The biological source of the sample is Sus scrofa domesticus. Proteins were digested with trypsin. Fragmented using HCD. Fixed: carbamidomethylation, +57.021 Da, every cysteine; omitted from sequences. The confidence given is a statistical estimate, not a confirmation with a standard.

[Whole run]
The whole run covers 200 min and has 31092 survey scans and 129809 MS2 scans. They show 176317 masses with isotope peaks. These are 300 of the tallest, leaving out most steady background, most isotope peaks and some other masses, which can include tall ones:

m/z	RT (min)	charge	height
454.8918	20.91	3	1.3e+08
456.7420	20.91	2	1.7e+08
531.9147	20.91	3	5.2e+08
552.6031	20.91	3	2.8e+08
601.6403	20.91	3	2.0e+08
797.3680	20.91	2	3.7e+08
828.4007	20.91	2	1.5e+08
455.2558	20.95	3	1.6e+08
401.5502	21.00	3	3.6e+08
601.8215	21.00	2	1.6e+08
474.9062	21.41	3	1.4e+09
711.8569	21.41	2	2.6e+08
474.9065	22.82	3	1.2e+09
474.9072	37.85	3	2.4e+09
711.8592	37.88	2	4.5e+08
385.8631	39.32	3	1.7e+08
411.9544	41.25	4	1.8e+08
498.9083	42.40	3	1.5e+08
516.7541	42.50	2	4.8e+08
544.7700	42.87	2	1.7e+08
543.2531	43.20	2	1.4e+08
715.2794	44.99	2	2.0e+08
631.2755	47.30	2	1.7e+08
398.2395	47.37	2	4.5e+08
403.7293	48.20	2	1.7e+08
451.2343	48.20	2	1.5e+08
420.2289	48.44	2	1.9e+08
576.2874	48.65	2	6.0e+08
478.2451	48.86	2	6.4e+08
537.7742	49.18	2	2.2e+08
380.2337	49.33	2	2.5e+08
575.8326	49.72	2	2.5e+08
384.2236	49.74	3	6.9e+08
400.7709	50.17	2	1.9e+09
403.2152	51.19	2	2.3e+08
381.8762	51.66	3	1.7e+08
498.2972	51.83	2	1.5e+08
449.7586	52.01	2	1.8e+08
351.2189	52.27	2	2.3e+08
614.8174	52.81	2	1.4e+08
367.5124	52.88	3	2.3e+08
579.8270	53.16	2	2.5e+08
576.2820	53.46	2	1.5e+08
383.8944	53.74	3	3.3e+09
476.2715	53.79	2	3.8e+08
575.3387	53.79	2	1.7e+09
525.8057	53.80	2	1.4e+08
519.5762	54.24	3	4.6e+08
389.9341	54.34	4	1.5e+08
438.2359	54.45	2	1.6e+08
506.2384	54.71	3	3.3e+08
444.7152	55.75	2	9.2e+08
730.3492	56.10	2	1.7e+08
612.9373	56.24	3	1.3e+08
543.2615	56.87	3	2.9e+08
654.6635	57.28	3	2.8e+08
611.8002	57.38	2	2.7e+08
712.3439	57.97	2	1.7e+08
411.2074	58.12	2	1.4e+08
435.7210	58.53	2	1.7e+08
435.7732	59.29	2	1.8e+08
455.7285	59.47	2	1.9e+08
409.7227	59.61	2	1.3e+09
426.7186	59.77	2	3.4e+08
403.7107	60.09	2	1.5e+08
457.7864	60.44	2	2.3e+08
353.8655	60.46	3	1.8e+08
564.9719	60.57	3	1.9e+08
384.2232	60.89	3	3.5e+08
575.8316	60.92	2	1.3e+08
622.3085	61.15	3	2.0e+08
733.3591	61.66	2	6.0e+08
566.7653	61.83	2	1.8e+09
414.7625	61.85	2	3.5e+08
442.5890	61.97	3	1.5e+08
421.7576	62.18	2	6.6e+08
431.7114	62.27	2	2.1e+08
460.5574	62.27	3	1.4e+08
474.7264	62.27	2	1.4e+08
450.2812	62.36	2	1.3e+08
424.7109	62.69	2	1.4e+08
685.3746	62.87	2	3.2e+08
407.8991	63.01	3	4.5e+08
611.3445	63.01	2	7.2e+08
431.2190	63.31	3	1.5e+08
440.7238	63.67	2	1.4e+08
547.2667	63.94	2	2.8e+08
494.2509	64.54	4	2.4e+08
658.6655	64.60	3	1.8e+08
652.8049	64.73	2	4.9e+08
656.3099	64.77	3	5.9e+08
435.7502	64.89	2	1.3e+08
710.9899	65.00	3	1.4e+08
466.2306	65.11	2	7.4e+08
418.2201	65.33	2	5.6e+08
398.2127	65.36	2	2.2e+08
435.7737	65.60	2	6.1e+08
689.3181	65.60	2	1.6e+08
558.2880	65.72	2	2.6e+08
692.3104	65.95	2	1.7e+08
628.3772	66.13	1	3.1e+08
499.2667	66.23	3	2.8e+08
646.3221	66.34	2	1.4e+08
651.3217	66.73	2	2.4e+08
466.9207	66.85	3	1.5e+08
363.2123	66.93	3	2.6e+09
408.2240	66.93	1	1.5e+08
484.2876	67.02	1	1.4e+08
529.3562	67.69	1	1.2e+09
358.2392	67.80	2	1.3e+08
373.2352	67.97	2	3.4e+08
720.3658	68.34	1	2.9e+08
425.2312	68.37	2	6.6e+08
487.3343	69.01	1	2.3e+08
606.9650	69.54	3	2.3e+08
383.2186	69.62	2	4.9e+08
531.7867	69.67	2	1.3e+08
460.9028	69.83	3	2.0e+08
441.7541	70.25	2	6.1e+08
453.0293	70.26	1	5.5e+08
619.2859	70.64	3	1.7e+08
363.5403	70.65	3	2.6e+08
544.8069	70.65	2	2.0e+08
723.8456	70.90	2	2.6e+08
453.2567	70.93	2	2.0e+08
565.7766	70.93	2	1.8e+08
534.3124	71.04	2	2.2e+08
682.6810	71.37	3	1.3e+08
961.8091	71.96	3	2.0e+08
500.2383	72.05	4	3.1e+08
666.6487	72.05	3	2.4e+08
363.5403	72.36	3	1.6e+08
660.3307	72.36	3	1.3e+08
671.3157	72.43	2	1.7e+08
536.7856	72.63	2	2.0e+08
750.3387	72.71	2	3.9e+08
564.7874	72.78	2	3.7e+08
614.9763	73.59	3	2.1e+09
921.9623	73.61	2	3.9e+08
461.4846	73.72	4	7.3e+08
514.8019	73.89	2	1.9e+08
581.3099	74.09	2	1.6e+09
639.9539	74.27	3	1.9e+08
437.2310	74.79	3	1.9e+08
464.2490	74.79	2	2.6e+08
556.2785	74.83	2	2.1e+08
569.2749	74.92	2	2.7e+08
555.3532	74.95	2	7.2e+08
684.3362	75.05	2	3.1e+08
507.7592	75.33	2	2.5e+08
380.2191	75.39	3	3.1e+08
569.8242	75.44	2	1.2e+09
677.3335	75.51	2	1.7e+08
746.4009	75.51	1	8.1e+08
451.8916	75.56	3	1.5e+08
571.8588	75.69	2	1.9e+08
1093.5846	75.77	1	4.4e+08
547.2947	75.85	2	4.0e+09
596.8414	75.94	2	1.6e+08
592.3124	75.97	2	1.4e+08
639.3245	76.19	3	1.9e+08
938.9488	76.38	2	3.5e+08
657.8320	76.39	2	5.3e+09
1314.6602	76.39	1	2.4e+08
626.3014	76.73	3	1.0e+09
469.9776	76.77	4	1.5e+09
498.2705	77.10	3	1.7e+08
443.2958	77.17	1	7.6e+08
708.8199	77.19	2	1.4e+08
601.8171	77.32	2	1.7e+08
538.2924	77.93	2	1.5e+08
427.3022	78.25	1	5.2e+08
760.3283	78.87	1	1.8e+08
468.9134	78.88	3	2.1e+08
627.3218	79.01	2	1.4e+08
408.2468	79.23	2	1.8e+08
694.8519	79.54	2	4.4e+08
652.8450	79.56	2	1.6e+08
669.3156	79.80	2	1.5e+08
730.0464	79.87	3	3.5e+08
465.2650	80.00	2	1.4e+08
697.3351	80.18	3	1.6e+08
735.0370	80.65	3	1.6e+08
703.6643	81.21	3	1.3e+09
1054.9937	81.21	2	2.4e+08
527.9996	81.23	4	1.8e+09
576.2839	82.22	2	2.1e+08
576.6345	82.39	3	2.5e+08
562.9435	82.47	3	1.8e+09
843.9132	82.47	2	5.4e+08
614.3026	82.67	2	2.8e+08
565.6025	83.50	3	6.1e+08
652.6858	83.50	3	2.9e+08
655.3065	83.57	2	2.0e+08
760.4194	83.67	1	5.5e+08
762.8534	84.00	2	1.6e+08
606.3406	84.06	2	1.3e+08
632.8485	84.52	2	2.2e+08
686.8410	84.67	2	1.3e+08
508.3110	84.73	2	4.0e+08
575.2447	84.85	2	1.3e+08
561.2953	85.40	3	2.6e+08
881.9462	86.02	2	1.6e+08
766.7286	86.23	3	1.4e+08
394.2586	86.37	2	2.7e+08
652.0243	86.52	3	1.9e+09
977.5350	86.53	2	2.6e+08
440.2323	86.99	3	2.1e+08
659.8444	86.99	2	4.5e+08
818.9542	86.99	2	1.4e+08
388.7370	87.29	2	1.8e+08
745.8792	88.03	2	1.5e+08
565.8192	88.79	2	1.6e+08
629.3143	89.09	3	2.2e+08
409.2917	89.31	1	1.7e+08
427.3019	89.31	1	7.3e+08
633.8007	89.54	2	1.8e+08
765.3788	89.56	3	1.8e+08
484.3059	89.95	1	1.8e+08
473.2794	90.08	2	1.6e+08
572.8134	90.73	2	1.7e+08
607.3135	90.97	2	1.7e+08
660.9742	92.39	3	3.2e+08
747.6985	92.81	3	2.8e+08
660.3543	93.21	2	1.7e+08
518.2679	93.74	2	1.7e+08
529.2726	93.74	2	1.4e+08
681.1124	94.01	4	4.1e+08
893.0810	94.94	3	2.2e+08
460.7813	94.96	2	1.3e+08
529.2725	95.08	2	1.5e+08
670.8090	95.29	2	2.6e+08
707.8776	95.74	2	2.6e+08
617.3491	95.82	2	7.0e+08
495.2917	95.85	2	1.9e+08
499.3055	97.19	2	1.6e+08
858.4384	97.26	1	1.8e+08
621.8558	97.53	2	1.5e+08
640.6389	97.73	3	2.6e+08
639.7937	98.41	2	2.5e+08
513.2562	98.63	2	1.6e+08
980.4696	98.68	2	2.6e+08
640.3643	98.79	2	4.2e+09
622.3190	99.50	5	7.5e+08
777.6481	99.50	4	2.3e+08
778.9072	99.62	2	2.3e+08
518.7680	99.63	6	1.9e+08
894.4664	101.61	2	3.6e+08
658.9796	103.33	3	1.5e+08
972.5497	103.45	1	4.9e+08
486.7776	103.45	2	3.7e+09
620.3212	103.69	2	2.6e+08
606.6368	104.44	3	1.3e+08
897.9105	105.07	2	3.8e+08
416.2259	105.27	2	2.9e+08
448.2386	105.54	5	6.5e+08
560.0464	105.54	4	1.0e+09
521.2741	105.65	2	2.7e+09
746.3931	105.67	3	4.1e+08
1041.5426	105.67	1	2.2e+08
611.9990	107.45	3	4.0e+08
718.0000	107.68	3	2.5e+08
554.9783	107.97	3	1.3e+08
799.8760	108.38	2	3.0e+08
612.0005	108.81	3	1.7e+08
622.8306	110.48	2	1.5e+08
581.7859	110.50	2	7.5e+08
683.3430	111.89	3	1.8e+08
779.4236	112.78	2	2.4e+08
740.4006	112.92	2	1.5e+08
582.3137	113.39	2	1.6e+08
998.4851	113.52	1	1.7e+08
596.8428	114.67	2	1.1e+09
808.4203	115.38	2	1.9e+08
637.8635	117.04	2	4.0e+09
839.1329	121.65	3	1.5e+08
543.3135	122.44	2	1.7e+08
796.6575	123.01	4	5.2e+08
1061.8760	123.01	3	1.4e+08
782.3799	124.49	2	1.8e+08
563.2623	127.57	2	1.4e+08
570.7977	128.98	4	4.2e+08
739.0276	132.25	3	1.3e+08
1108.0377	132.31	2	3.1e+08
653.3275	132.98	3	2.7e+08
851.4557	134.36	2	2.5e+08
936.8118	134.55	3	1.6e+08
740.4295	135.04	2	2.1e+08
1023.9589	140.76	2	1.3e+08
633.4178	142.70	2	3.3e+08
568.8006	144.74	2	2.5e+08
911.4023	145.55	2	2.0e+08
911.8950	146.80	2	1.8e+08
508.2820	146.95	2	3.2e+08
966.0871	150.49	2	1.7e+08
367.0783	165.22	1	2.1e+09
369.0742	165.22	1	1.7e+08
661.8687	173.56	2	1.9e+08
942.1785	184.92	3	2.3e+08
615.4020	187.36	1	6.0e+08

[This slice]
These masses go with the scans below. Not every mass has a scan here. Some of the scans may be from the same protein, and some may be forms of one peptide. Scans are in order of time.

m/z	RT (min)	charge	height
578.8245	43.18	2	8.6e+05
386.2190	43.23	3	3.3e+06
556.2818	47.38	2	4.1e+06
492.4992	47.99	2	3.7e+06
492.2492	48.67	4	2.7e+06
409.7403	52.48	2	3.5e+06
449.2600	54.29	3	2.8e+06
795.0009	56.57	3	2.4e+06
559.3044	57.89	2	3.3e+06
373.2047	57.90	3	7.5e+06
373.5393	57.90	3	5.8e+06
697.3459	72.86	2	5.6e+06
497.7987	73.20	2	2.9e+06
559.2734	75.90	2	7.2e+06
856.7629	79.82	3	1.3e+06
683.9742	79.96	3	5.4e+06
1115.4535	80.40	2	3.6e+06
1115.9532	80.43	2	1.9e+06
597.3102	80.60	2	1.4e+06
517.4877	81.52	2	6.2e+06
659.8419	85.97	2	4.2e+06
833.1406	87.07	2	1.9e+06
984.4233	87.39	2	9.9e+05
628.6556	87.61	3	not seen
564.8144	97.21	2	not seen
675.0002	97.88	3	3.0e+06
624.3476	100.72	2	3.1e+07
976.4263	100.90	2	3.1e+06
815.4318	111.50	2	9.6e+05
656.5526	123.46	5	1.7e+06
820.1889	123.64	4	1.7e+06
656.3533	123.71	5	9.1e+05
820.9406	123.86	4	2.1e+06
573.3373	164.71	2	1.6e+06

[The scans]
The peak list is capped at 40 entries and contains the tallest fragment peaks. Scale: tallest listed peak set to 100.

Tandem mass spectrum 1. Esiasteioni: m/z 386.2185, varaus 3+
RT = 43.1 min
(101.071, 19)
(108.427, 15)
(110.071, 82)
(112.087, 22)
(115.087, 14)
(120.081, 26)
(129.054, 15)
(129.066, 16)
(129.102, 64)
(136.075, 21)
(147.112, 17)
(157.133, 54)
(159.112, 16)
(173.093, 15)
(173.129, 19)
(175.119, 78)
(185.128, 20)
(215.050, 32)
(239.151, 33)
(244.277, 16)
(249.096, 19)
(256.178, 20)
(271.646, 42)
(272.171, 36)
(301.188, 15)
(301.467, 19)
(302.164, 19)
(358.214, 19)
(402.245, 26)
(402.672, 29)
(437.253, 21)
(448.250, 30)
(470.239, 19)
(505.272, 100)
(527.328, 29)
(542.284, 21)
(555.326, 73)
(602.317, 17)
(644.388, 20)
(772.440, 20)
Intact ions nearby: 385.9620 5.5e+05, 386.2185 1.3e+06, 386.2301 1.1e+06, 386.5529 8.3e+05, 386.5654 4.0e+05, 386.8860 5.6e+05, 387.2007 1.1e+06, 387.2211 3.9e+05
What each peak is:
| m/z | ion |
|---|---|
| 175.119 | y1 |
| 448.250 | y4 |
| 505.272 | y5 |
| 602.317 | y6 |
| 772.440 | y8 |
| 555.326 | b5 |
| 256.178 | y2-18 |
| 527.328 | a5 |
| 112.087 | immonium R-17 |
Potential peptides:
1. LRDLGPGSSVR	98%
Source protein: Agrin (A0A8D0T2Q1)

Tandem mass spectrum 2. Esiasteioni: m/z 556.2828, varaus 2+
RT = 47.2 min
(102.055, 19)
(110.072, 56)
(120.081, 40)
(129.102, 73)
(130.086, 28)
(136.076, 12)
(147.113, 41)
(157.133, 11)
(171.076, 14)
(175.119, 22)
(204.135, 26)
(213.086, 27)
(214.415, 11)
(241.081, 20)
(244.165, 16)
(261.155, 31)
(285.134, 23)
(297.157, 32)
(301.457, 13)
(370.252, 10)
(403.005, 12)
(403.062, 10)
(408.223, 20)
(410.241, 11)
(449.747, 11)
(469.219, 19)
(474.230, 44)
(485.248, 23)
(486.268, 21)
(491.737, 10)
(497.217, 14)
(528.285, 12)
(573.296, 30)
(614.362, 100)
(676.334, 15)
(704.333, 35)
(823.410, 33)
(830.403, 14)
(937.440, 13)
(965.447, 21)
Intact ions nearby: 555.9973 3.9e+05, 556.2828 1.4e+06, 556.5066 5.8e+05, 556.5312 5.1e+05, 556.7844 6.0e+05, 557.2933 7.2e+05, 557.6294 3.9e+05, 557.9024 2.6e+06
What each peak is:
| m/z | ion |
|---|---|
| 147.113 | y1 |
| 204.135 | y2 |
| 261.155 | y3 |
| 408.223 | y4 |
| 474.230 | b4 |
| 573.296 | b5 |
| 704.333 | b6 |
| 965.447 | b9 |
| 129.102 | y1-18 |
| 130.086 | y1-17 |
| 937.440 | y9-18 |
| 469.219 | y9-18(2+) |
| 120.081 | immonium F |
Potential peptides:
1. RTTDVMFGGK	99%
Source protein: Adenosylhomocysteinase (AHCYL1, A0A4X1TEF2)

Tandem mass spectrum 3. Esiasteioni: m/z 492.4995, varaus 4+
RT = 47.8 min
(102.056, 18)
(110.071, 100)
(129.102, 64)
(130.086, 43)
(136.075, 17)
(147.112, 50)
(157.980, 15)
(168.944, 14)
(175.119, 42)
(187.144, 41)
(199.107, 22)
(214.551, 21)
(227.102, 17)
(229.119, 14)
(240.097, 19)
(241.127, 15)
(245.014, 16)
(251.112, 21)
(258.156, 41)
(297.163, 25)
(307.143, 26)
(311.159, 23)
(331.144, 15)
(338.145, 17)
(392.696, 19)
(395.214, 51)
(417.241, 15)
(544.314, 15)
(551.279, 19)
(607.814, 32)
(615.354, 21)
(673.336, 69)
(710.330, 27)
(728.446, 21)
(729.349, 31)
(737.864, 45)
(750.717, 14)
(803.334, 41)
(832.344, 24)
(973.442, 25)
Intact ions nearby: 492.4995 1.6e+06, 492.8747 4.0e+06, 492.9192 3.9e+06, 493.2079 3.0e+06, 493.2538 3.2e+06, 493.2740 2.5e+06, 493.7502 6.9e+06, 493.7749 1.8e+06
What each peak is:
| m/z | ion |
|---|---|
| 175.119 | y1 |
| 551.279 | y9(2+) |
| 607.814 | y10(2+) |
| 673.336 | y11(2+) |
| 737.864 | y12(2+) |
| 258.156 | b2 |
| 395.214 | b3 |
| 311.159 | b5(2+) |
| 251.112 | y4-18(2+) |
| 729.349 | y12-17(2+) |
| 241.127 | b2-17 |
| 199.107 | internal PE-28 |
| 227.102 | internal PE |
| 102.056 | immonium E |
| 110.071 | immonium H |
Potential peptides:
1. TRHPEMLLRPESCPSR selected as M+1	90%
Source protein: Agrin (A0A8D0T2Q1)

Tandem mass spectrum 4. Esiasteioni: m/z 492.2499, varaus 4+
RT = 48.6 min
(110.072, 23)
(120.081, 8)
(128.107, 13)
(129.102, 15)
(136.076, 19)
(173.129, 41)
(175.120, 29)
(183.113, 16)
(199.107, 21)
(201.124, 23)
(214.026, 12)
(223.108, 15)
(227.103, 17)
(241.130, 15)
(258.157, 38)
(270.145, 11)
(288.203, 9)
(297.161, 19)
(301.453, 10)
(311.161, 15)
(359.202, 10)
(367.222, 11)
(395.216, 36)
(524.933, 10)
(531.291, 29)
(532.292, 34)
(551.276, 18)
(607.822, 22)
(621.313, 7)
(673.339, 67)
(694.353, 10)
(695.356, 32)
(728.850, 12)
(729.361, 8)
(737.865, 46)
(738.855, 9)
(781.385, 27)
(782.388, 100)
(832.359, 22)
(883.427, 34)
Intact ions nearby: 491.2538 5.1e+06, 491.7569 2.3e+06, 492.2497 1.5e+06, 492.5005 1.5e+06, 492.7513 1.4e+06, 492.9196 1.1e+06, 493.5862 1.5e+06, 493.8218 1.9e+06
What each peak is:
| m/z | ion |
|---|---|
| 175.120 | y1 |
| 359.202 | y3 |
| 832.359 | y7 |
| 551.276 | y9(2+) |
| 607.822 | y10(2+) |
| 673.339 | y11(2+) |
| 737.865 | y12(2+) |
| 258.157 | b2 |
| 395.216 | b3 |
| 621.313 | b5 |
| 311.161 | b5(2+) |
| 728.850 | y12-18(2+) |
| 729.361 | y12-17(2+) |
| 241.130 | b2-17 |
| 367.222 | a3 |
| 199.107 | internal PE-28 |
| 227.103 | internal PE |
| 110.072 | immonium H |
Potential peptides:
1. TRHPEMLLRPESCPSR	99%
Source protein: Agrin (A0A8D0T2Q1)

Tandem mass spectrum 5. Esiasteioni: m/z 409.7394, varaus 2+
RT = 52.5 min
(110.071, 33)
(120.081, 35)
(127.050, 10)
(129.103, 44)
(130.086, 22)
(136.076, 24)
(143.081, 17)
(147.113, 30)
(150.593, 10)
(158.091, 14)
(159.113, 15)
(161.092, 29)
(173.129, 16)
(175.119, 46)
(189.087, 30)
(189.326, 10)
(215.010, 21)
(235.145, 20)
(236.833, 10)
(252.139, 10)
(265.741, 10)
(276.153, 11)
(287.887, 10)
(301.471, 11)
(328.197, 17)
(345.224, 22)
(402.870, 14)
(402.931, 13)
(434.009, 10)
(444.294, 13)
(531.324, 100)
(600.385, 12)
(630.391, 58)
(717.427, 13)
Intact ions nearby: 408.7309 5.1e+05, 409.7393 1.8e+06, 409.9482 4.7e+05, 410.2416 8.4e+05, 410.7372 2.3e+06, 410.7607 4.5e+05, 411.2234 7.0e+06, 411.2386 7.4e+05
What each peak is:
| m/z | ion |
|---|---|
| 175.119 | y1 |
| 345.224 | y3 |
| 444.294 | y4 |
| 531.324 | y5 |
| 630.391 | y6 |
| 717.427 | y7 |
| 189.087 | b2 |
| 158.091 | y1-17 |
| 328.197 | y3-17 |
| 161.092 | a2 |
Potential peptides:
1. TSVSVGLR	99%
Source protein: Agrin (A0A8D0T2Q1)

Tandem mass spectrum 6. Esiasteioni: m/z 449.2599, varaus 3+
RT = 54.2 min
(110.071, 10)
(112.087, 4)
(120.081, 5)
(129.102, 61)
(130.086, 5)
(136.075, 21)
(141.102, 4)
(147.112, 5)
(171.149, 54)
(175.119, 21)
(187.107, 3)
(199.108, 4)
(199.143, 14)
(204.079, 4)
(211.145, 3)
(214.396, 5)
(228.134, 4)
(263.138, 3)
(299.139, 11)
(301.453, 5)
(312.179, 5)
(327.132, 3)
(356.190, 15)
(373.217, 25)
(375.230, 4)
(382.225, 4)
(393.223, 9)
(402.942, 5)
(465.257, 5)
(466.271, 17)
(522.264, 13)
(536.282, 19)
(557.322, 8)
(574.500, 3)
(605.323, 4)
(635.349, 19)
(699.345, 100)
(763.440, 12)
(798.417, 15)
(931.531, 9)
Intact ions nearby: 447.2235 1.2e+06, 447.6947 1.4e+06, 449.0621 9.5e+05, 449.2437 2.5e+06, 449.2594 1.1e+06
What each peak is:
| m/z | ion |
|---|---|
| 175.119 | y1 |
| 393.223 | y3 |
| 522.264 | y4 |
| 635.349 | y5 |
| 763.440 | y6 |
| 382.225 | y6(2+) |
| 931.531 | y8 |
| 466.271 | y8(2+) |
| 373.217 | y6-18(2+) |
| 211.145 | b2-17 |
| 141.102 | b3-18(2+) |
| 199.108 | b4-17(2+) |
| 112.087 | immonium R-17 |
| 120.081 | immonium F |
Potential peptides:
1. VKADPAKIEAFR selected as M+1	99%
Source protein: Phosphoglycerate kinase 1 (PGK1, Q7SIB7)

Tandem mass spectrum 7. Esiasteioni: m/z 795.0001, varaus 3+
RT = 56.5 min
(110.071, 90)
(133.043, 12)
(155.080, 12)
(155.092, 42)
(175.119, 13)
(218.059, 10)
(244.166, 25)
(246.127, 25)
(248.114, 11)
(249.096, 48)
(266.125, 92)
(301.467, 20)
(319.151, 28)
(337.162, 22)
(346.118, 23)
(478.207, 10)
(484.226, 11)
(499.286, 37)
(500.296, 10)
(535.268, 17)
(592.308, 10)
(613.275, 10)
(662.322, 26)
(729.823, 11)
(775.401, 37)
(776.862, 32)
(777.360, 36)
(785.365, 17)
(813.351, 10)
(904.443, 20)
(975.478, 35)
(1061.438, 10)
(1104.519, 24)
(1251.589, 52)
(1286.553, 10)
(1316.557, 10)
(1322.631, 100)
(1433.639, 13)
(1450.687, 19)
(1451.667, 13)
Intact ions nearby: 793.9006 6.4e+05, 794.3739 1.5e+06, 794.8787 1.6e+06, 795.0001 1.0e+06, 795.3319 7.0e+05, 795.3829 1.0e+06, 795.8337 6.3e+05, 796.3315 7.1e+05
What each peak is:
| m/z | ion |
|---|---|
| 244.166 | y2 |
| 499.286 | y5 |
| 1061.438 | y10 |
| 1286.553 | y13 |
| 218.059 | b2 |
| 346.118 | b3 |
| 133.043 | a1 |
| 266.125 | internal GHA |
| 478.207 | internal PDGHA |
| 110.071 | immonium H |
Potential peptides:
1. CGQCPDGHALGPAGCETDPSAPK selected as M+1	80%
Source protein: Agrin (A0A8D0T2Q1), if the peptide is right

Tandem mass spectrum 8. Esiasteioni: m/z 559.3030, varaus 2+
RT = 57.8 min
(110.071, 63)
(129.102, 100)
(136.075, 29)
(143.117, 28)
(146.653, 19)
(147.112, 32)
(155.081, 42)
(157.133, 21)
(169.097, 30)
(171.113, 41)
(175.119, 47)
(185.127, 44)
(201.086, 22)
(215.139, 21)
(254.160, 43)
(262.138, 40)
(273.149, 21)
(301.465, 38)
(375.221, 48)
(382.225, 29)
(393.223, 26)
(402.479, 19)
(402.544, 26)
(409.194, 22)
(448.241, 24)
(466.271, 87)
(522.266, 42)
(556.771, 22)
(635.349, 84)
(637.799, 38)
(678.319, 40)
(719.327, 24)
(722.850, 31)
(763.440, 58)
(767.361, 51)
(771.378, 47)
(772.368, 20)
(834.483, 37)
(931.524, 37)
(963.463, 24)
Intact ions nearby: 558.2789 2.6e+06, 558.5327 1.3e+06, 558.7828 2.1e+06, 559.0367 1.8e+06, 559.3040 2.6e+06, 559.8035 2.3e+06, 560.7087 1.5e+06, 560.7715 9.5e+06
What each peak is:
| m/z | ion |
|---|---|
| 175.119 | y1 |
| 393.223 | y3 |
| 522.266 | y4 |
| 635.349 | y5 |
| 763.440 | y6 |
| 382.225 | y6(2+) |
| 834.483 | y7 |
| 931.524 | y8 |
| 466.271 | y8(2+) |
Potential peptides:
1. ADPAKIEAFR	99%
Source protein: Phosphoglycerate kinase 1 (PGK1, Q7SIB7)

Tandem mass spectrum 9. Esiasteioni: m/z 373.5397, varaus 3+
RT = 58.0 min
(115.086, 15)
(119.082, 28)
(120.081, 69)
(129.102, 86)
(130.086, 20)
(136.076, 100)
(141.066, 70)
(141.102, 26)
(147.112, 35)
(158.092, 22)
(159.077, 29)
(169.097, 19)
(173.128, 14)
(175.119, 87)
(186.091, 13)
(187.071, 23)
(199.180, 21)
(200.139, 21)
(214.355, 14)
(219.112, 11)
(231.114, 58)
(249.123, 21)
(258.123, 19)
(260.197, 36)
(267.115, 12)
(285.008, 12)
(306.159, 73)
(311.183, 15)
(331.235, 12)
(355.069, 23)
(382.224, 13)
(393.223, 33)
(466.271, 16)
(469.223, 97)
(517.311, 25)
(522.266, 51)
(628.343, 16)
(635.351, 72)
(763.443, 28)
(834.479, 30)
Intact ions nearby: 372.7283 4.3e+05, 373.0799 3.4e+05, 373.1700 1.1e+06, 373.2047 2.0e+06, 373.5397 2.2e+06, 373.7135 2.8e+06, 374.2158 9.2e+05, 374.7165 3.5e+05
What each peak is:
| m/z | ion |
|---|---|
| 175.119 | y1 |
| 393.223 | y3 |
| 522.266 | y4 |
| 635.351 | y5 |
| 763.443 | y6 |
| 382.224 | y6(2+) |
| 834.479 | y7 |
| 466.271 | y8(2+) |
| 311.183 | y8(3+) |
| 187.071 | b2 |
| 158.092 | y1-17 |
| 159.077 | a2 |
| 120.081 | immonium F |
Potential peptides:
1. ADPAKIEAFR selected as M+1	99%
Source protein: Phosphoglycerate kinase 1 (PGK1, Q7SIB7)

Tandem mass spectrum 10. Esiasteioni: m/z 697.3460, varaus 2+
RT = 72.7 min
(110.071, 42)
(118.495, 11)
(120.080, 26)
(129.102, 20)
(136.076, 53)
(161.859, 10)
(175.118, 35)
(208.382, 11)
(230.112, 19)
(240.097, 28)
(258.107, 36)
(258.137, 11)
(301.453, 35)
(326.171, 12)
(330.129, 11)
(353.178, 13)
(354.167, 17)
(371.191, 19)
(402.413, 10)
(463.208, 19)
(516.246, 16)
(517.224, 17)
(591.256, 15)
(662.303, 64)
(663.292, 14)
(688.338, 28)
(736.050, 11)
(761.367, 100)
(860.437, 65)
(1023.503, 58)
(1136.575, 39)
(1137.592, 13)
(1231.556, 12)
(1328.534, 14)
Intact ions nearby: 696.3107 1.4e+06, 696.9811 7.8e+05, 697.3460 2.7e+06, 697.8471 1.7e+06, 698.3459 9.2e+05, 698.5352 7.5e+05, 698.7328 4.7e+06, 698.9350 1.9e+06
What each peak is:
| m/z | ion |
|---|---|
| 175.118 | y1 |
| 463.208 | y4 |
| 591.256 | y5 |
| 662.303 | y6 |
| 761.367 | y7 |
| 860.437 | y8 |
| 1023.503 | y9 |
| 1136.575 | y10 |
| 258.107 | b2 |
| 371.191 | b3 |
| 240.097 | b2-18 |
| 353.178 | b3-18 |
| 354.167 | b3-17 |
| 516.246 | b4-18 |
| 517.224 | b4-17 |
| 230.112 | a2 |
| 688.338 | prec-18(2+) |
| 136.076 | immonium Y |
Potential peptides:
1. QELYVVAQGACR	99%
Source protein: Agrin (A0A8D0T2Q1)

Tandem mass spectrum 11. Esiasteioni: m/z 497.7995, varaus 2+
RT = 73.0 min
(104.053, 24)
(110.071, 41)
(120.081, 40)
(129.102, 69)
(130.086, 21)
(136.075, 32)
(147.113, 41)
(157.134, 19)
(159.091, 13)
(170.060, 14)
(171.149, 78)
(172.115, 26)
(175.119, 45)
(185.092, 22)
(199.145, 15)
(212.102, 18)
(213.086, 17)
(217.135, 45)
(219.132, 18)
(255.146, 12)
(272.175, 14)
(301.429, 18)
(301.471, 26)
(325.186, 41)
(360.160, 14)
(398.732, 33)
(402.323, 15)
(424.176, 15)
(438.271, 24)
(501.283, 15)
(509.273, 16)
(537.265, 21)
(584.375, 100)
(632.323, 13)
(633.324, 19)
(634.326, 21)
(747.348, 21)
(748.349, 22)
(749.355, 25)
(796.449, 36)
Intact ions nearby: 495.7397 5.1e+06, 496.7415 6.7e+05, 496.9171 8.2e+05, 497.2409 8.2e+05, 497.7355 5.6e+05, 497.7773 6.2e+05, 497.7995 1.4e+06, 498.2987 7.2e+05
What each peak is:
| m/z | ion |
|---|---|
| 147.113 | y1 |
| 584.375 | y5 |
| 796.449 | y7 |
| 398.732 | y7(2+) |
| 199.145 | b2 |
| 129.102 | y1-18 |
| 130.086 | y1-17 |
| 171.149 | a2 |
| 325.186 | internal PNI |
| 438.271 | internal PNII |
| 537.265 | internal PDPNI |
Potential peptides:
1. VVPDPNIIK	45%
Source protein: RNA helicase (DDX19B, A0A8D1DFS2), if the peptide is right

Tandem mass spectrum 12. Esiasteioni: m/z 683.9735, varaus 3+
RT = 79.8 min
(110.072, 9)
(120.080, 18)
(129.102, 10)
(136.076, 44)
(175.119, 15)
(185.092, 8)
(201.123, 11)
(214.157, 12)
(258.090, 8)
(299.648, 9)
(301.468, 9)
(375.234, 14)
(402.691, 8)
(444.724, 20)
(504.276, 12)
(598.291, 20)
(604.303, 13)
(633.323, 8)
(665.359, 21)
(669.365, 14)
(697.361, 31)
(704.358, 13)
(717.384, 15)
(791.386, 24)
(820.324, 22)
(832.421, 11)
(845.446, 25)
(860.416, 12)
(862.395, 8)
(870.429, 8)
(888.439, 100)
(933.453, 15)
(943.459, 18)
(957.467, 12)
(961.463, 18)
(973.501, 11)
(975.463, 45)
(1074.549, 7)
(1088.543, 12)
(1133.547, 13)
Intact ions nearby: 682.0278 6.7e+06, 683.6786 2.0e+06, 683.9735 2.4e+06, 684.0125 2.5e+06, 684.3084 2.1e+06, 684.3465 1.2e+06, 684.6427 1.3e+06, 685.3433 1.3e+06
What each peak is:
| m/z | ion |
|---|---|
| 175.119 | y1 |
| 375.234 | y3 |
| 604.303 | y5 |
| 717.384 | y6 |
| 845.446 | y8 |
| 973.501 | y9 |
| 1133.547 | y10 |
| 820.324 | b7 |
| 120.080 | immonium F |
Potential peptides:
1. KFDGPCDPCQGALNDLSR	90%
Source protein: Agrin (A0A8D0T2Q1)

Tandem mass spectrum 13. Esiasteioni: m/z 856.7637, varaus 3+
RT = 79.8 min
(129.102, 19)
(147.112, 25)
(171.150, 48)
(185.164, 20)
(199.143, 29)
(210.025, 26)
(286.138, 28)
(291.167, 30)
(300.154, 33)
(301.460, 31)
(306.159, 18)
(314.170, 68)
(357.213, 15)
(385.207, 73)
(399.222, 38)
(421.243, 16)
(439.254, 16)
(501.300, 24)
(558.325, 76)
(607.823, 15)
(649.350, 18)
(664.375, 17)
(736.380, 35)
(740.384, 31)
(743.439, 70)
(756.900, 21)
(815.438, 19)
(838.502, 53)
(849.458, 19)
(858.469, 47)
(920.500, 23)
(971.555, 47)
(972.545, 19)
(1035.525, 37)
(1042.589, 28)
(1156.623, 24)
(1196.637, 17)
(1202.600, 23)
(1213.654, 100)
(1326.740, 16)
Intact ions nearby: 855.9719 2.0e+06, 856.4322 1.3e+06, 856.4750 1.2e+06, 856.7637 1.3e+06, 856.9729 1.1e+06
What each peak is:
| m/z | ion |
|---|---|
| 147.112 | y1 |
| 314.170 | y6(2+) |
| 815.438 | b8 |
| 1042.589 | b10 |
| 1156.623 | b11 |
| 1213.654 | b12 |
| 129.102 | y1-18 |
| 399.222 | b8-18(2+) |
| 1196.637 | b12-17 |
| 1202.600 | b23-18(2+) |
Potential peptides:
1. GLKAATCINLNGSVCERPANHSAK	60%
Source protein: Attractin (A0A4X1V570), if the peptide is right

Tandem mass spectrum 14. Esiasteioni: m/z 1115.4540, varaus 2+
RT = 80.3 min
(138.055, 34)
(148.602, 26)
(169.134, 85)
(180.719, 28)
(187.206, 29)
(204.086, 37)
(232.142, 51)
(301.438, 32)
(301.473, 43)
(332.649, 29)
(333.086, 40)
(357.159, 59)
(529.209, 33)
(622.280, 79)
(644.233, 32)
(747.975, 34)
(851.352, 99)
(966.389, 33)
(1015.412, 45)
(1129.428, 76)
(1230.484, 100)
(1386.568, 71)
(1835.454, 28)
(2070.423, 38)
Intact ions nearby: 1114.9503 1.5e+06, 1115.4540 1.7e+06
What each peak is:
| m/z | ion |
|---|---|
| 232.142 | y2 |
| 622.280 | y5 |
| 851.352 | y7 |
| 966.389 | y8 |
| 1129.428 | y9 |
| 1230.484 | y10 |
| 1386.568 | y12 |
| 1015.412 | y18(2+) |
| 333.086 | internal CGD |
| 357.159 | internal PVC |
| 529.209 | internal PVCGD |
| 644.233 | internal PVCGDD |
Potential peptides:
1. QAPVCGDDGVTYDNDCVMGR selected as M+1	90%
Source protein: Agrin (A0A8D0T2Q1)

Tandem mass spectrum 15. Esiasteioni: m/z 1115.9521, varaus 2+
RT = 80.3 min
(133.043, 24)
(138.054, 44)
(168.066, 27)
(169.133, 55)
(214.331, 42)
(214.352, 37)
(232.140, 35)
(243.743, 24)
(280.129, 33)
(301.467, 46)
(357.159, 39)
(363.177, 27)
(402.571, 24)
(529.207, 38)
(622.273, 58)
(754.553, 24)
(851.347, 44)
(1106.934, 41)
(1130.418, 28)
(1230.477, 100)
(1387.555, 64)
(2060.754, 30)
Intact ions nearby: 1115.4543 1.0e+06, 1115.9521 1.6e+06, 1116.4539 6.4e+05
What each peak is:
| m/z | ion |
|---|---|
| 232.140 | y2 |
| 363.177 | y3 |
| 622.273 | y5 |
| 851.347 | y7 |
| 1230.477 | y10 |
| 280.129 | b3-17 |
| 357.159 | internal PVC |
| 133.043 | immonium C(cam) |
Potential peptides:
1. QAPVCGDDGVTYDNDCVMGR selected as M+2	85%
Source protein: Agrin (A0A8D0T2Q1)

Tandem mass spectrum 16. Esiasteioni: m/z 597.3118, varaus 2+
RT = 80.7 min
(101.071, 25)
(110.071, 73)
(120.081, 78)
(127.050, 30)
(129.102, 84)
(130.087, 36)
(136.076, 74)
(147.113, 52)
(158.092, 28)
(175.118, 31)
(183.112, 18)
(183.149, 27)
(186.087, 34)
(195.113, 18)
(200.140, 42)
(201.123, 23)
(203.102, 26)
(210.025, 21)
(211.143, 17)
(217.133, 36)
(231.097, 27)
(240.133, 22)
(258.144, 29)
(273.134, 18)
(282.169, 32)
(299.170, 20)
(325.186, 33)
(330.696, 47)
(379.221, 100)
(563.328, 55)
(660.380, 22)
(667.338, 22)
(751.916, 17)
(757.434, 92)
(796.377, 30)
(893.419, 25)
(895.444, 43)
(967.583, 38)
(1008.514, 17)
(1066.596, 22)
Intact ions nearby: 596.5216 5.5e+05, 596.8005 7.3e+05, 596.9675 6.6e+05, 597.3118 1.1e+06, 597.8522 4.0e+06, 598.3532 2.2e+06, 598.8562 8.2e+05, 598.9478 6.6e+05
What each peak is:
| m/z | ion |
|---|---|
| 175.118 | y1 |
| 667.338 | y5 |
| 796.377 | y6 |
| 895.444 | y7 |
| 186.087 | b2 |
| 299.170 | b3 |
| 158.092 | a2 |
| 136.076 | immonium Y |
Potential peptides:
1. NAIVESIEYR	99%
Source protein: PLA2c domain-containing protein (A0A8D1TAK3)
Probable co-eluting peptide: NLPLPPPPPPR, 2+, precursor 597.85. Ions: b3 325.186, y5 563.328, y6 660.380, y7 757.434

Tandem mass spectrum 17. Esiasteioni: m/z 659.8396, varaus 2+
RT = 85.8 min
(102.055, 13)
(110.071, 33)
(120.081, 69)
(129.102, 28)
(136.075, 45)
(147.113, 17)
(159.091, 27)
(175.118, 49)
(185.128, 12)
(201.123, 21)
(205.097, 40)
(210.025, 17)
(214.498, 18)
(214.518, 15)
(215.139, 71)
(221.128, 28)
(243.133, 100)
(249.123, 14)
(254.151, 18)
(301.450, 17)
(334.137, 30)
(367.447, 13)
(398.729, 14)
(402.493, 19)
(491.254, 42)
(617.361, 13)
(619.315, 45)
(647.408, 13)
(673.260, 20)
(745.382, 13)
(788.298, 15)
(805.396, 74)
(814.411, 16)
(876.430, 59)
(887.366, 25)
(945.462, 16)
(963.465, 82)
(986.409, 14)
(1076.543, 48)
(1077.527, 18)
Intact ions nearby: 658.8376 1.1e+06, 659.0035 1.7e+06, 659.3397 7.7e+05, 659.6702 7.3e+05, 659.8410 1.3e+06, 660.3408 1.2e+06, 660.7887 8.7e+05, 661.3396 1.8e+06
What each peak is:
| m/z | ion |
|---|---|
| 175.118 | y1 |
| 491.254 | y5 |
| 619.315 | y6 |
| 805.396 | y7 |
| 876.430 | y8 |
| 963.465 | y9 |
| 1076.543 | y10 |
| 243.133 | b2 |
| 215.139 | a2 |
| 201.123 | internal LS |
| 102.055 | immonium E |
| 159.091 | immonium W |
Potential peptides:
1. LELSAWQGSATR	99%
Source protein: Agrin (A0A8D0T2Q1)

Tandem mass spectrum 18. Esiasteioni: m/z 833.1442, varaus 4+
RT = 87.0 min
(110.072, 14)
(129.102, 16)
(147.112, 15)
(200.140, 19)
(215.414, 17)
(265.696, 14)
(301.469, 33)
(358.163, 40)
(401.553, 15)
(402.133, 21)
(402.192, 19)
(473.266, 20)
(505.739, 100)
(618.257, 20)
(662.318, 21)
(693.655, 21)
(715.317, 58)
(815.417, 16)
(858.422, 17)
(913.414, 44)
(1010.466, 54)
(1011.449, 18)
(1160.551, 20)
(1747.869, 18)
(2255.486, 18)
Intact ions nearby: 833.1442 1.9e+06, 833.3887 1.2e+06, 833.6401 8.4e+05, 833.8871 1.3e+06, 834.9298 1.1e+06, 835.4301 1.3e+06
What each peak is:
| m/z | ion |
|---|---|
| 618.257 | y5 |
| 715.317 | y6 |
| 358.163 | y6(2+) |
| 913.414 | y8 |
| 1010.466 | y9 |
| 505.739 | y9(2+) |
| 1011.449 | b17(2+) |
| 200.140 | a2 |
| 110.072 | immonium H |
Potential peptides:
1. NLEEVEHCVEDKPGTHFTPVPPTPPDACR selected as M+1	60%
Source protein: Agrin (A0A8D0T2Q1), if the peptide is right

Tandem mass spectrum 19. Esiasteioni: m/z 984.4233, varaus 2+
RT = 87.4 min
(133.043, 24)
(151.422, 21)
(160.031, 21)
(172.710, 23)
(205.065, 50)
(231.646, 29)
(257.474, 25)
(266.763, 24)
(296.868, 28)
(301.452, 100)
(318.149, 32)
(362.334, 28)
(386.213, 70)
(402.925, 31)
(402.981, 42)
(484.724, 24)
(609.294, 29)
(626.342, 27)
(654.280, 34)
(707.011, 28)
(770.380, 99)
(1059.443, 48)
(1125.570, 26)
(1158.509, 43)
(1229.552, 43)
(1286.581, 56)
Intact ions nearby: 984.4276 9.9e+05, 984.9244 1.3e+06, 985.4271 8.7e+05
What each peak is:
| m/z | ion |
|---|---|
| 386.213 | y4 |
| 770.380 | y8 |
| 1059.443 | y10 |
| 1158.509 | y11 |
| 1229.552 | y12 |
| 1286.581 | y13 |
| 205.065 | b2 |
| 318.149 | b3 |
| 133.043 | immonium C(cam) |
Potential peptides:
1. GM(ox)LCGFGAVCEPSAEGPGR	90%
Source protein: Agrin (A0A8D0T2Q1)

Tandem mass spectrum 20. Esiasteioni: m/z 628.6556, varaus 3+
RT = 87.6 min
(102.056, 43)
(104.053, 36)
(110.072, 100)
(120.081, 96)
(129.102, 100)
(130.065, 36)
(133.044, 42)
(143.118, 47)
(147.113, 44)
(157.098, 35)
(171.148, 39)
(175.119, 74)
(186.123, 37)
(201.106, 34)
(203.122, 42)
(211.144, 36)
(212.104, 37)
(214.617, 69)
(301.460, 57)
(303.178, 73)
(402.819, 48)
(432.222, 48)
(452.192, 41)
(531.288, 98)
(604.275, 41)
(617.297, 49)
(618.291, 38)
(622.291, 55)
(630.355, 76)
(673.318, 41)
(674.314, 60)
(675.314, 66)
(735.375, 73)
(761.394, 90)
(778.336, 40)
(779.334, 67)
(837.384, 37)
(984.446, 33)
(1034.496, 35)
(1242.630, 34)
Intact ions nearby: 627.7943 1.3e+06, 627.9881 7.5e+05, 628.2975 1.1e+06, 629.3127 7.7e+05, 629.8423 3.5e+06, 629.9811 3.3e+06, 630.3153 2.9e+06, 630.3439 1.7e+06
What each peak is:
| m/z | ion |
|---|---|
| 175.119 | y1 |
| 303.178 | y2 |
| 432.222 | y3 |
| 531.288 | y4 |
| 630.355 | y5 |
| 761.394 | y6 |
| 1034.496 | y9 |
| 452.192 | b4 |
| 622.291 | b6 |
| 735.375 | b7 |
| 1242.630 | y11-18 |
| 604.275 | b6-18 |
| 618.291 | b12-17(2+) |
| 102.056 | a1 |
| 104.053 | immonium M |
| 110.072 | immonium H |
Potential peptides:
1. EGHQVALLSGEMVVEQR selected as M+2	99%
Source protein: RNA helicase (DDX19B, A0A8D1DFS2)

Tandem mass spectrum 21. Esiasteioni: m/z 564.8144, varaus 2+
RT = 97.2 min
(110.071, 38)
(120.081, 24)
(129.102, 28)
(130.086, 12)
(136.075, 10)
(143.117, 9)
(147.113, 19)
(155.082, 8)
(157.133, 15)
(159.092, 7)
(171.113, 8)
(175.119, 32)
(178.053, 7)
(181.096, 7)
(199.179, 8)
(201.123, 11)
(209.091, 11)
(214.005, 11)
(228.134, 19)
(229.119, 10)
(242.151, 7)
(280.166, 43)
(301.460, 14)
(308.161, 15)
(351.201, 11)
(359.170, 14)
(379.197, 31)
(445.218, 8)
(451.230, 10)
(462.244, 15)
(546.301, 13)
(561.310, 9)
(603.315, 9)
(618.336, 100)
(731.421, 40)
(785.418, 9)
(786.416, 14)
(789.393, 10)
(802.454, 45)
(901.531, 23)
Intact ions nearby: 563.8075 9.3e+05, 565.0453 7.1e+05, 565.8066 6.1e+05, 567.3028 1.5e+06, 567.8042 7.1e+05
What each peak is:
| m/z | ion |
|---|---|
| 175.119 | y1 |
| 462.244 | y3 |
| 561.310 | y4 |
| 618.336 | y5 |
| 731.421 | y6 |
| 802.454 | y7 |
| 901.531 | y8 |
| 445.218 | y3-17 |
| 785.418 | y7-17 |
| 209.091 | b2-18 |
| 308.161 | b3-18 |
| 379.197 | b4-18 |
| 143.117 | internal VA-28 |
| 171.113 | internal VA |
| 242.151 | internal ALG |
| 159.092 | immonium W |
| 786.416 | y7-17 13C |
Potential peptides:
1. EPVALGVWTR selected as M+1	99%
Source protein: Agrin (A0A8D0T2Q1)

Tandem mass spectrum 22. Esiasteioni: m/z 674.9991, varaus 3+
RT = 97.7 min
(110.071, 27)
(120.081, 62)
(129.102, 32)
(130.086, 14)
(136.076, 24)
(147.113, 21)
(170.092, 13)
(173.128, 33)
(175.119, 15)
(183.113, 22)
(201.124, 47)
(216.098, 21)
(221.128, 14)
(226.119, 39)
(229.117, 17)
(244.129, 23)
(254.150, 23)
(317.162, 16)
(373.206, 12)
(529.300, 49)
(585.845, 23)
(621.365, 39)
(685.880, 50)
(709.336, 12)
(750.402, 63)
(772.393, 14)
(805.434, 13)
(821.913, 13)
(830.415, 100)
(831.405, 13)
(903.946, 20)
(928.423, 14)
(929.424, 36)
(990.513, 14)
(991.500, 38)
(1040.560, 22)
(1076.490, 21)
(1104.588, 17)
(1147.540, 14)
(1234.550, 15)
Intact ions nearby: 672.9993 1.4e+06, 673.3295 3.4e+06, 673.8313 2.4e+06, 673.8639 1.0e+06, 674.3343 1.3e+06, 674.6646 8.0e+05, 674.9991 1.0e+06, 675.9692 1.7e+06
What each peak is:
| m/z | ion |
|---|---|
| 175.119 | y1 |
| 529.300 | y10(2+) |
| 585.845 | y11(2+) |
| 621.365 | y12(2+) |
| 685.880 | y13(2+) |
| 750.402 | y14(2+) |
| 830.415 | y15(2+) |
| 903.946 | y16(2+) |
| 216.098 | b3 |
| 1040.560 | y10-17 |
| 821.913 | y15-17(2+) |
| 173.128 | internal LS-28 |
| 183.113 | internal LS-18 |
| 201.124 | internal LS |
| 120.081 | immonium F |
Potential peptides:
1. GGTFCEEALPLSRPAFGGR selected as M+1	90%
Source protein: Agrin (A0A8D0T2Q1)

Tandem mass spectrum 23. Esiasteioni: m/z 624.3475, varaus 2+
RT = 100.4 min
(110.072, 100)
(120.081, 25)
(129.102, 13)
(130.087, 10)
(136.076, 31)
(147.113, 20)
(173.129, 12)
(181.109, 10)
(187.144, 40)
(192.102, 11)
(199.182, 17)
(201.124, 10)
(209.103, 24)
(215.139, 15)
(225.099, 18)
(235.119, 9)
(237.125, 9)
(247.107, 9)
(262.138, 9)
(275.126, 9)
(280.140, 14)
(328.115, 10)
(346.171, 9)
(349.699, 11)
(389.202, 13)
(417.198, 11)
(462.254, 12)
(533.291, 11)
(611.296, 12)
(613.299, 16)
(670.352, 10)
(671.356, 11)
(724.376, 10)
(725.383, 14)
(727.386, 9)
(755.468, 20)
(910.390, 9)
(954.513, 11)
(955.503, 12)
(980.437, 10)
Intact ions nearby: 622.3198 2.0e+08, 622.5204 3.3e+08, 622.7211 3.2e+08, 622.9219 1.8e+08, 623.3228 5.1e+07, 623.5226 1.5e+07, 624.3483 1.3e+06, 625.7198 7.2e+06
What each peak is:
| m/z | ion |
|---|---|
| 147.113 | y1 |
| 755.468 | y7 |
| 129.102 | y1-18 |
| 130.087 | y1-17 |
| 346.171 | b3-18 |
| 136.076 | immonium Y |
Potential peptides:
1. YSLEPVAVELK	60%
Source protein: Phosphoglycerate kinase 1 (PGK1, Q7SIB7), if the peptide is right

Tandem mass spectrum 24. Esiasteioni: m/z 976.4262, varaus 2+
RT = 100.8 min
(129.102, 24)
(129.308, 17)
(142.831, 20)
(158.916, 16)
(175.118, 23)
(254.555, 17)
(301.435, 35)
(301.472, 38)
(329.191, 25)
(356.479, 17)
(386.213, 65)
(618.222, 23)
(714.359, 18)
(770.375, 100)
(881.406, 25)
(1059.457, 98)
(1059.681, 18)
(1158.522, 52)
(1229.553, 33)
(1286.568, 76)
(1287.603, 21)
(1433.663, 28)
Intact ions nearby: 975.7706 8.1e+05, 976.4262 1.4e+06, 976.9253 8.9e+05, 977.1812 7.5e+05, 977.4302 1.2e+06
Against scan 19, the neutral mass is about 15.99 Da lighter. Shared peaks include scan 19's y4, y8, y10, y11, y12 and y13.
What each peak is:
| m/z | ion |
|---|---|
| 175.118 | y1 |
| 329.191 | y3 |
| 386.213 | y4 |
| 770.375 | y8 |
| 1059.457 | y10 |
| 1158.522 | y11 |
| 1229.553 | y12 |
| 1286.568 | y13 |
| 881.406 | y9-18 |
Potential peptides:
1. GMLCGFGAVCEPSAEGPGR	99%
Source protein: Agrin (A0A8D0T2Q1)

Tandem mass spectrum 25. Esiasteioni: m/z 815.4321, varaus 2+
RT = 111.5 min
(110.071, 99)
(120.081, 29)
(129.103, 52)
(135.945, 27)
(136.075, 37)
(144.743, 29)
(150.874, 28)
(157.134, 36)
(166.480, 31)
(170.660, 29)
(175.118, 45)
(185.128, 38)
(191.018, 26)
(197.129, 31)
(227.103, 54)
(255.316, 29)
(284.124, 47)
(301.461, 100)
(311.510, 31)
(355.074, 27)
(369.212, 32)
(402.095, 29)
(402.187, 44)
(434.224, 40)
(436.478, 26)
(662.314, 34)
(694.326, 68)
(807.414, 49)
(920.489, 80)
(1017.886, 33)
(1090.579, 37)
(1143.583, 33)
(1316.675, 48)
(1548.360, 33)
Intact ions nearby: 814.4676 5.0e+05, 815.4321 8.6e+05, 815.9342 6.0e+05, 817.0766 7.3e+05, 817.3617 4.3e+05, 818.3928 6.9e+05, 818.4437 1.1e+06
What each peak is:
| m/z | ion |
|---|---|
| 175.118 | y1 |
| 694.326 | y6 |
| 807.414 | y7 |
| 920.489 | y8 |
| 1090.579 | y10 |
| 1316.675 | y12 |
| 185.128 | b2 |
| 157.134 | a2 |
| 284.124 | internal PEG |
| 136.075 | immonium Y |
Potential peptides:
1. ALEPEGLLLYNGNAR	99%
Source protein: Agrin (A0A8D0T2Q1)

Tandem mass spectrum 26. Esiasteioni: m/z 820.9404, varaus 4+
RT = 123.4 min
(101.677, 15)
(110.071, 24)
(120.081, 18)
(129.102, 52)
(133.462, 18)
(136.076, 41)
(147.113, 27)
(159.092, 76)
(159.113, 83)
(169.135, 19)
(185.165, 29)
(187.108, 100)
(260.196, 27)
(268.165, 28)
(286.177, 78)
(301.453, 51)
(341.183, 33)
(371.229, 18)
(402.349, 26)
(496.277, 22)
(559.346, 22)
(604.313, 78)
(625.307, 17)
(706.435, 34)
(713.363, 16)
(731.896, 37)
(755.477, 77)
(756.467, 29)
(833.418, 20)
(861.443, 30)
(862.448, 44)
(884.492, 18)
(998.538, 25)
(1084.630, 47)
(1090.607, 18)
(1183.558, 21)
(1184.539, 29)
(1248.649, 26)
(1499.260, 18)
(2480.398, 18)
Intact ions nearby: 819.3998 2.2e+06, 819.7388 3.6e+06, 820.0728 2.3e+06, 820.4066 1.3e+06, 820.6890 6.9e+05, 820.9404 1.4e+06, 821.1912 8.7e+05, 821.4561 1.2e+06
What each peak is:
| m/z | ion |
|---|---|
| 147.113 | y1 |
| 260.196 | y2 |
| 559.346 | y5 |
| 1084.630 | y10 |
| 187.108 | b2 |
| 286.177 | b3 |
| 731.896 | b14(2+) |
| 129.102 | y1-18 |
| 371.229 | y3-18 |
| 268.165 | b3-18 |
| 159.113 | a2 |
| 341.183 | internal PDK |
| 496.277 | internal PVAVE |
| 110.071 | immonium H |
| 136.076 | immonium Y |
Potential peptides:
1. SVVLMSHLGRPDGIPMPDKYSLEPVAVELK selected as M+3	90%
Source protein: Phosphoglycerate kinase 1 (PGK1, Q7SIB7)

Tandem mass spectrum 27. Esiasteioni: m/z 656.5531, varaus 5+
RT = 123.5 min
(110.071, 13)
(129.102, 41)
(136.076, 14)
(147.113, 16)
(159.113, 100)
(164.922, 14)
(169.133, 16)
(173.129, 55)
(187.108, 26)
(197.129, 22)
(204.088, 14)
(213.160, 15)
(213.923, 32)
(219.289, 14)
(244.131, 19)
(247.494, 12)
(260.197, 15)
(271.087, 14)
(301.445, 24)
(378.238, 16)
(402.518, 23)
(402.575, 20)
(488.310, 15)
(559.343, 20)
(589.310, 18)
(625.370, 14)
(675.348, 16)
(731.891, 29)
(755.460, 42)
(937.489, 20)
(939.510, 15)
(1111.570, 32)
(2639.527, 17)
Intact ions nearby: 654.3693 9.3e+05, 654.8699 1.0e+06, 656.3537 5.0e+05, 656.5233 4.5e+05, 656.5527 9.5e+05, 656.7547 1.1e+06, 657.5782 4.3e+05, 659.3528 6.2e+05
What each peak is:
| m/z | ion |
|---|---|
| 147.113 | y1 |
| 260.197 | y2 |
| 488.310 | y4 |
| 559.343 | y5 |
| 755.460 | y7 |
| 378.238 | y7(2+) |
| 187.108 | b2 |
| 675.348 | b13(2+) |
| 731.891 | b14(2+) |
| 129.102 | y1-18 |
| 159.113 | a2 |
| 169.133 | internal PV-28 |
| 197.129 | internal PV |
| 213.160 | internal VL |
| 244.131 | internal DK |
| 110.071 | immonium H |
| 136.076 | immonium Y |
Potential peptides:
1. SVVLMSHLGRPDGIPMPDKYSLEPVAVELK selected as M+1	90%
Source protein: Phosphoglycerate kinase 1 (PGK1, Q7SIB7)

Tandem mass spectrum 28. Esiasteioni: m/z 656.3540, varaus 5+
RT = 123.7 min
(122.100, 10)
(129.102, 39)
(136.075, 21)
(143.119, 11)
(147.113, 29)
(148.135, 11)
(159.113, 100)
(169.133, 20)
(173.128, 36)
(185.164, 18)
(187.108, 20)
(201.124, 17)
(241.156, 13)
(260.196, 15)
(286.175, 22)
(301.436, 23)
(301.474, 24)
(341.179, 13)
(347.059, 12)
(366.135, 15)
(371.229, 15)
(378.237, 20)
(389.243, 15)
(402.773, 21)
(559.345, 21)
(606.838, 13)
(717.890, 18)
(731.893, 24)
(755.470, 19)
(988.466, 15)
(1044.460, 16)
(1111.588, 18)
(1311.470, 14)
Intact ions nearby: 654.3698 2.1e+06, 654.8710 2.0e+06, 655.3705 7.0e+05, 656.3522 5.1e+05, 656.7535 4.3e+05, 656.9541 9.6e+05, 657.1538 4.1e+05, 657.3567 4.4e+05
What each peak is:
| m/z | ion |
|---|---|
| 147.113 | y1 |
| 260.196 | y2 |
| 389.243 | y3 |
| 559.345 | y5 |
| 755.470 | y7 |
| 378.237 | y7(2+) |
| 187.108 | b2 |
| 286.175 | b3 |
| 731.893 | b14(2+) |
| 129.102 | y1-18 |
| 371.229 | y3-18 |
| 159.113 | a2 |
| 173.128 | internal SL-28 |
| 201.124 | internal SL |
| 341.179 | internal PDK |
| 136.075 | immonium Y |
Potential peptides:
1. SVVLMSHLGRPDGIPMPDKYSLEPVAVELK	90%
Source protein: Phosphoglycerate kinase 1 (PGK1, Q7SIB7)

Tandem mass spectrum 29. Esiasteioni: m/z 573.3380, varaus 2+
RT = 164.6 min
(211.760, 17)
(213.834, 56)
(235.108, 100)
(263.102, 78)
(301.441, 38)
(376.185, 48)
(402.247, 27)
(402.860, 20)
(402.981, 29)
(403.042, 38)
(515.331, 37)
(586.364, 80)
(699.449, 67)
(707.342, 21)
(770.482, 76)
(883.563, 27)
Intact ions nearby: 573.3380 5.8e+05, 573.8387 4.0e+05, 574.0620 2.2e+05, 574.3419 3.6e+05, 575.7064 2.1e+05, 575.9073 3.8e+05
What each peak is:
| m/z | ion |
|---|---|
| 402.247 | y4 |
| 515.331 | y5 |
| 586.364 | y6 |
| 699.449 | y7 |
| 770.482 | y8 |
| 883.563 | y9 |
| 263.102 | b2 |
| 376.185 | b3 |
| 235.108 | a2 |
Potential peptides:
1. DFLALALLGGR	99%
Source protein: Agrin (A0A8D0T2Q1)

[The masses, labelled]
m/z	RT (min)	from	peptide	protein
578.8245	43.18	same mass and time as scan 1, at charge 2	LRDLGPGSSVR	Agrin (A0A8D0T2Q1)
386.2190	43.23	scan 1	LRDLGPGSSVR	Agrin (A0A8D0T2Q1)
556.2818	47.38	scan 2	RTTDVMFGGK	AHCYL1
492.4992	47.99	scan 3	TRHPEMLLRPESCPSR selected as M+1	Agrin (A0A8D0T2Q1)
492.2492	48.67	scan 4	TRHPEMLLRPESCPSR	Agrin (A0A8D0T2Q1)
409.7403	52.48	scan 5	TSVSVGLR	Agrin (A0A8D0T2Q1)
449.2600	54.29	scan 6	VKADPAKIEAFR selected as M+1	PGK1
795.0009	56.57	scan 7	CGQCPDGHALGPAGCETDPSAPK selected as M+1 (uncertain)	Agrin (A0A8D0T2Q1), if the peptide is right
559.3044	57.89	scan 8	ADPAKIEAFR	PGK1
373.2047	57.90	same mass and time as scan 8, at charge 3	ADPAKIEAFR	PGK1
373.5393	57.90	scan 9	ADPAKIEAFR selected as M+1	PGK1
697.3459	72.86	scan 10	QELYVVAQGACR	Agrin (A0A8D0T2Q1)
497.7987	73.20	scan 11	VVPDPNIIK (only a guess)	DDX19B, if the peptide is right
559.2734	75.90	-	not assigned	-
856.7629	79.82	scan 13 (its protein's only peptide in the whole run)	GLKAATCINLNGSVCERPANHSAK (uncertain)	Attractin (A0A4X1V570), if the peptide is right (rests on one peptide)
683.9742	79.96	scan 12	KFDGPCDPCQGALNDLSR	Agrin (A0A8D0T2Q1)
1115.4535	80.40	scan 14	QAPVCGDDGVTYDNDCVMGR selected as M+1	Agrin (A0A8D0T2Q1)
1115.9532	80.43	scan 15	QAPVCGDDGVTYDNDCVMGR selected as M+2	Agrin (A0A8D0T2Q1)
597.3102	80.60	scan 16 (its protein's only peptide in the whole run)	NAIVESIEYR	PLA2c domain-containing protein (A0A8D1TAK3) (rests on one peptide)
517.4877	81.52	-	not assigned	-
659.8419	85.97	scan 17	LELSAWQGSATR	Agrin (A0A8D0T2Q1)
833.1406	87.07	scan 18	NLEEVEHCVEDKPGTHFTPVPPTPPDACR selected as M+1 (uncertain)	Agrin (A0A8D0T2Q1), if the peptide is right
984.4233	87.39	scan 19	GM(ox)LCGFGAVCEPSAEGPGR	Agrin (A0A8D0T2Q1)
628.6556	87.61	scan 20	EGHQVALLSGEMVVEQR selected as M+2	DDX19B
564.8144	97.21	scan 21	EPVALGVWTR selected as M+1	Agrin (A0A8D0T2Q1)
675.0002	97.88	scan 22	GGTFCEEALPLSRPAFGGR selected as M+1	Agrin (A0A8D0T2Q1)
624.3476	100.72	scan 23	YSLEPVAVELK (uncertain)	PGK1, if the peptide is right
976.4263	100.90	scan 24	GMLCGFGAVCEPSAEGPGR	Agrin (A0A8D0T2Q1)
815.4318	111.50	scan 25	ALEPEGLLLYNGNAR	Agrin (A0A8D0T2Q1)
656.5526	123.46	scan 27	SVVLMSHLGRPDGIPMPDKYSLEPVAVELK selected as M+1	PGK1
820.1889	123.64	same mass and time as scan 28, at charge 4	SVVLMSHLGRPDGIPMPDKYSLEPVAVELK	PGK1
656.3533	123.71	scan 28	SVVLMSHLGRPDGIPMPDKYSLEPVAVELK	PGK1
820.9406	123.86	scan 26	SVVLMSHLGRPDGIPMPDKYSLEPVAVELK selected as M+3	PGK1
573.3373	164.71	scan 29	DFLALALLGGR	Agrin (A0A8D0T2Q1)

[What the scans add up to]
- Scans 1, 3, 4, 5, 10, 12, 14, 15, 17, 19, 21, 22, 24, 25 and 29: 12 peptides of Agrin (A0A8D0T2Q1). These scans cover residues 179-197, 317-334, 342-377, 745-756, 1194-1204, 1363-1381, 1403-1417, 1420-1430, 1543-1550, 1563-1574 and 1781-1790 of its 2109 residues. Scans 7 and 18 may belong here too.
- Scans 6, 8, 9, 26, 27 and 28: 3 peptides of Phosphoglycerate kinase 1 (PGK1, Q7SIB7). These scans cover residues 57-86 and 140-151 of its 417 residues. Scan 23 may belong here too.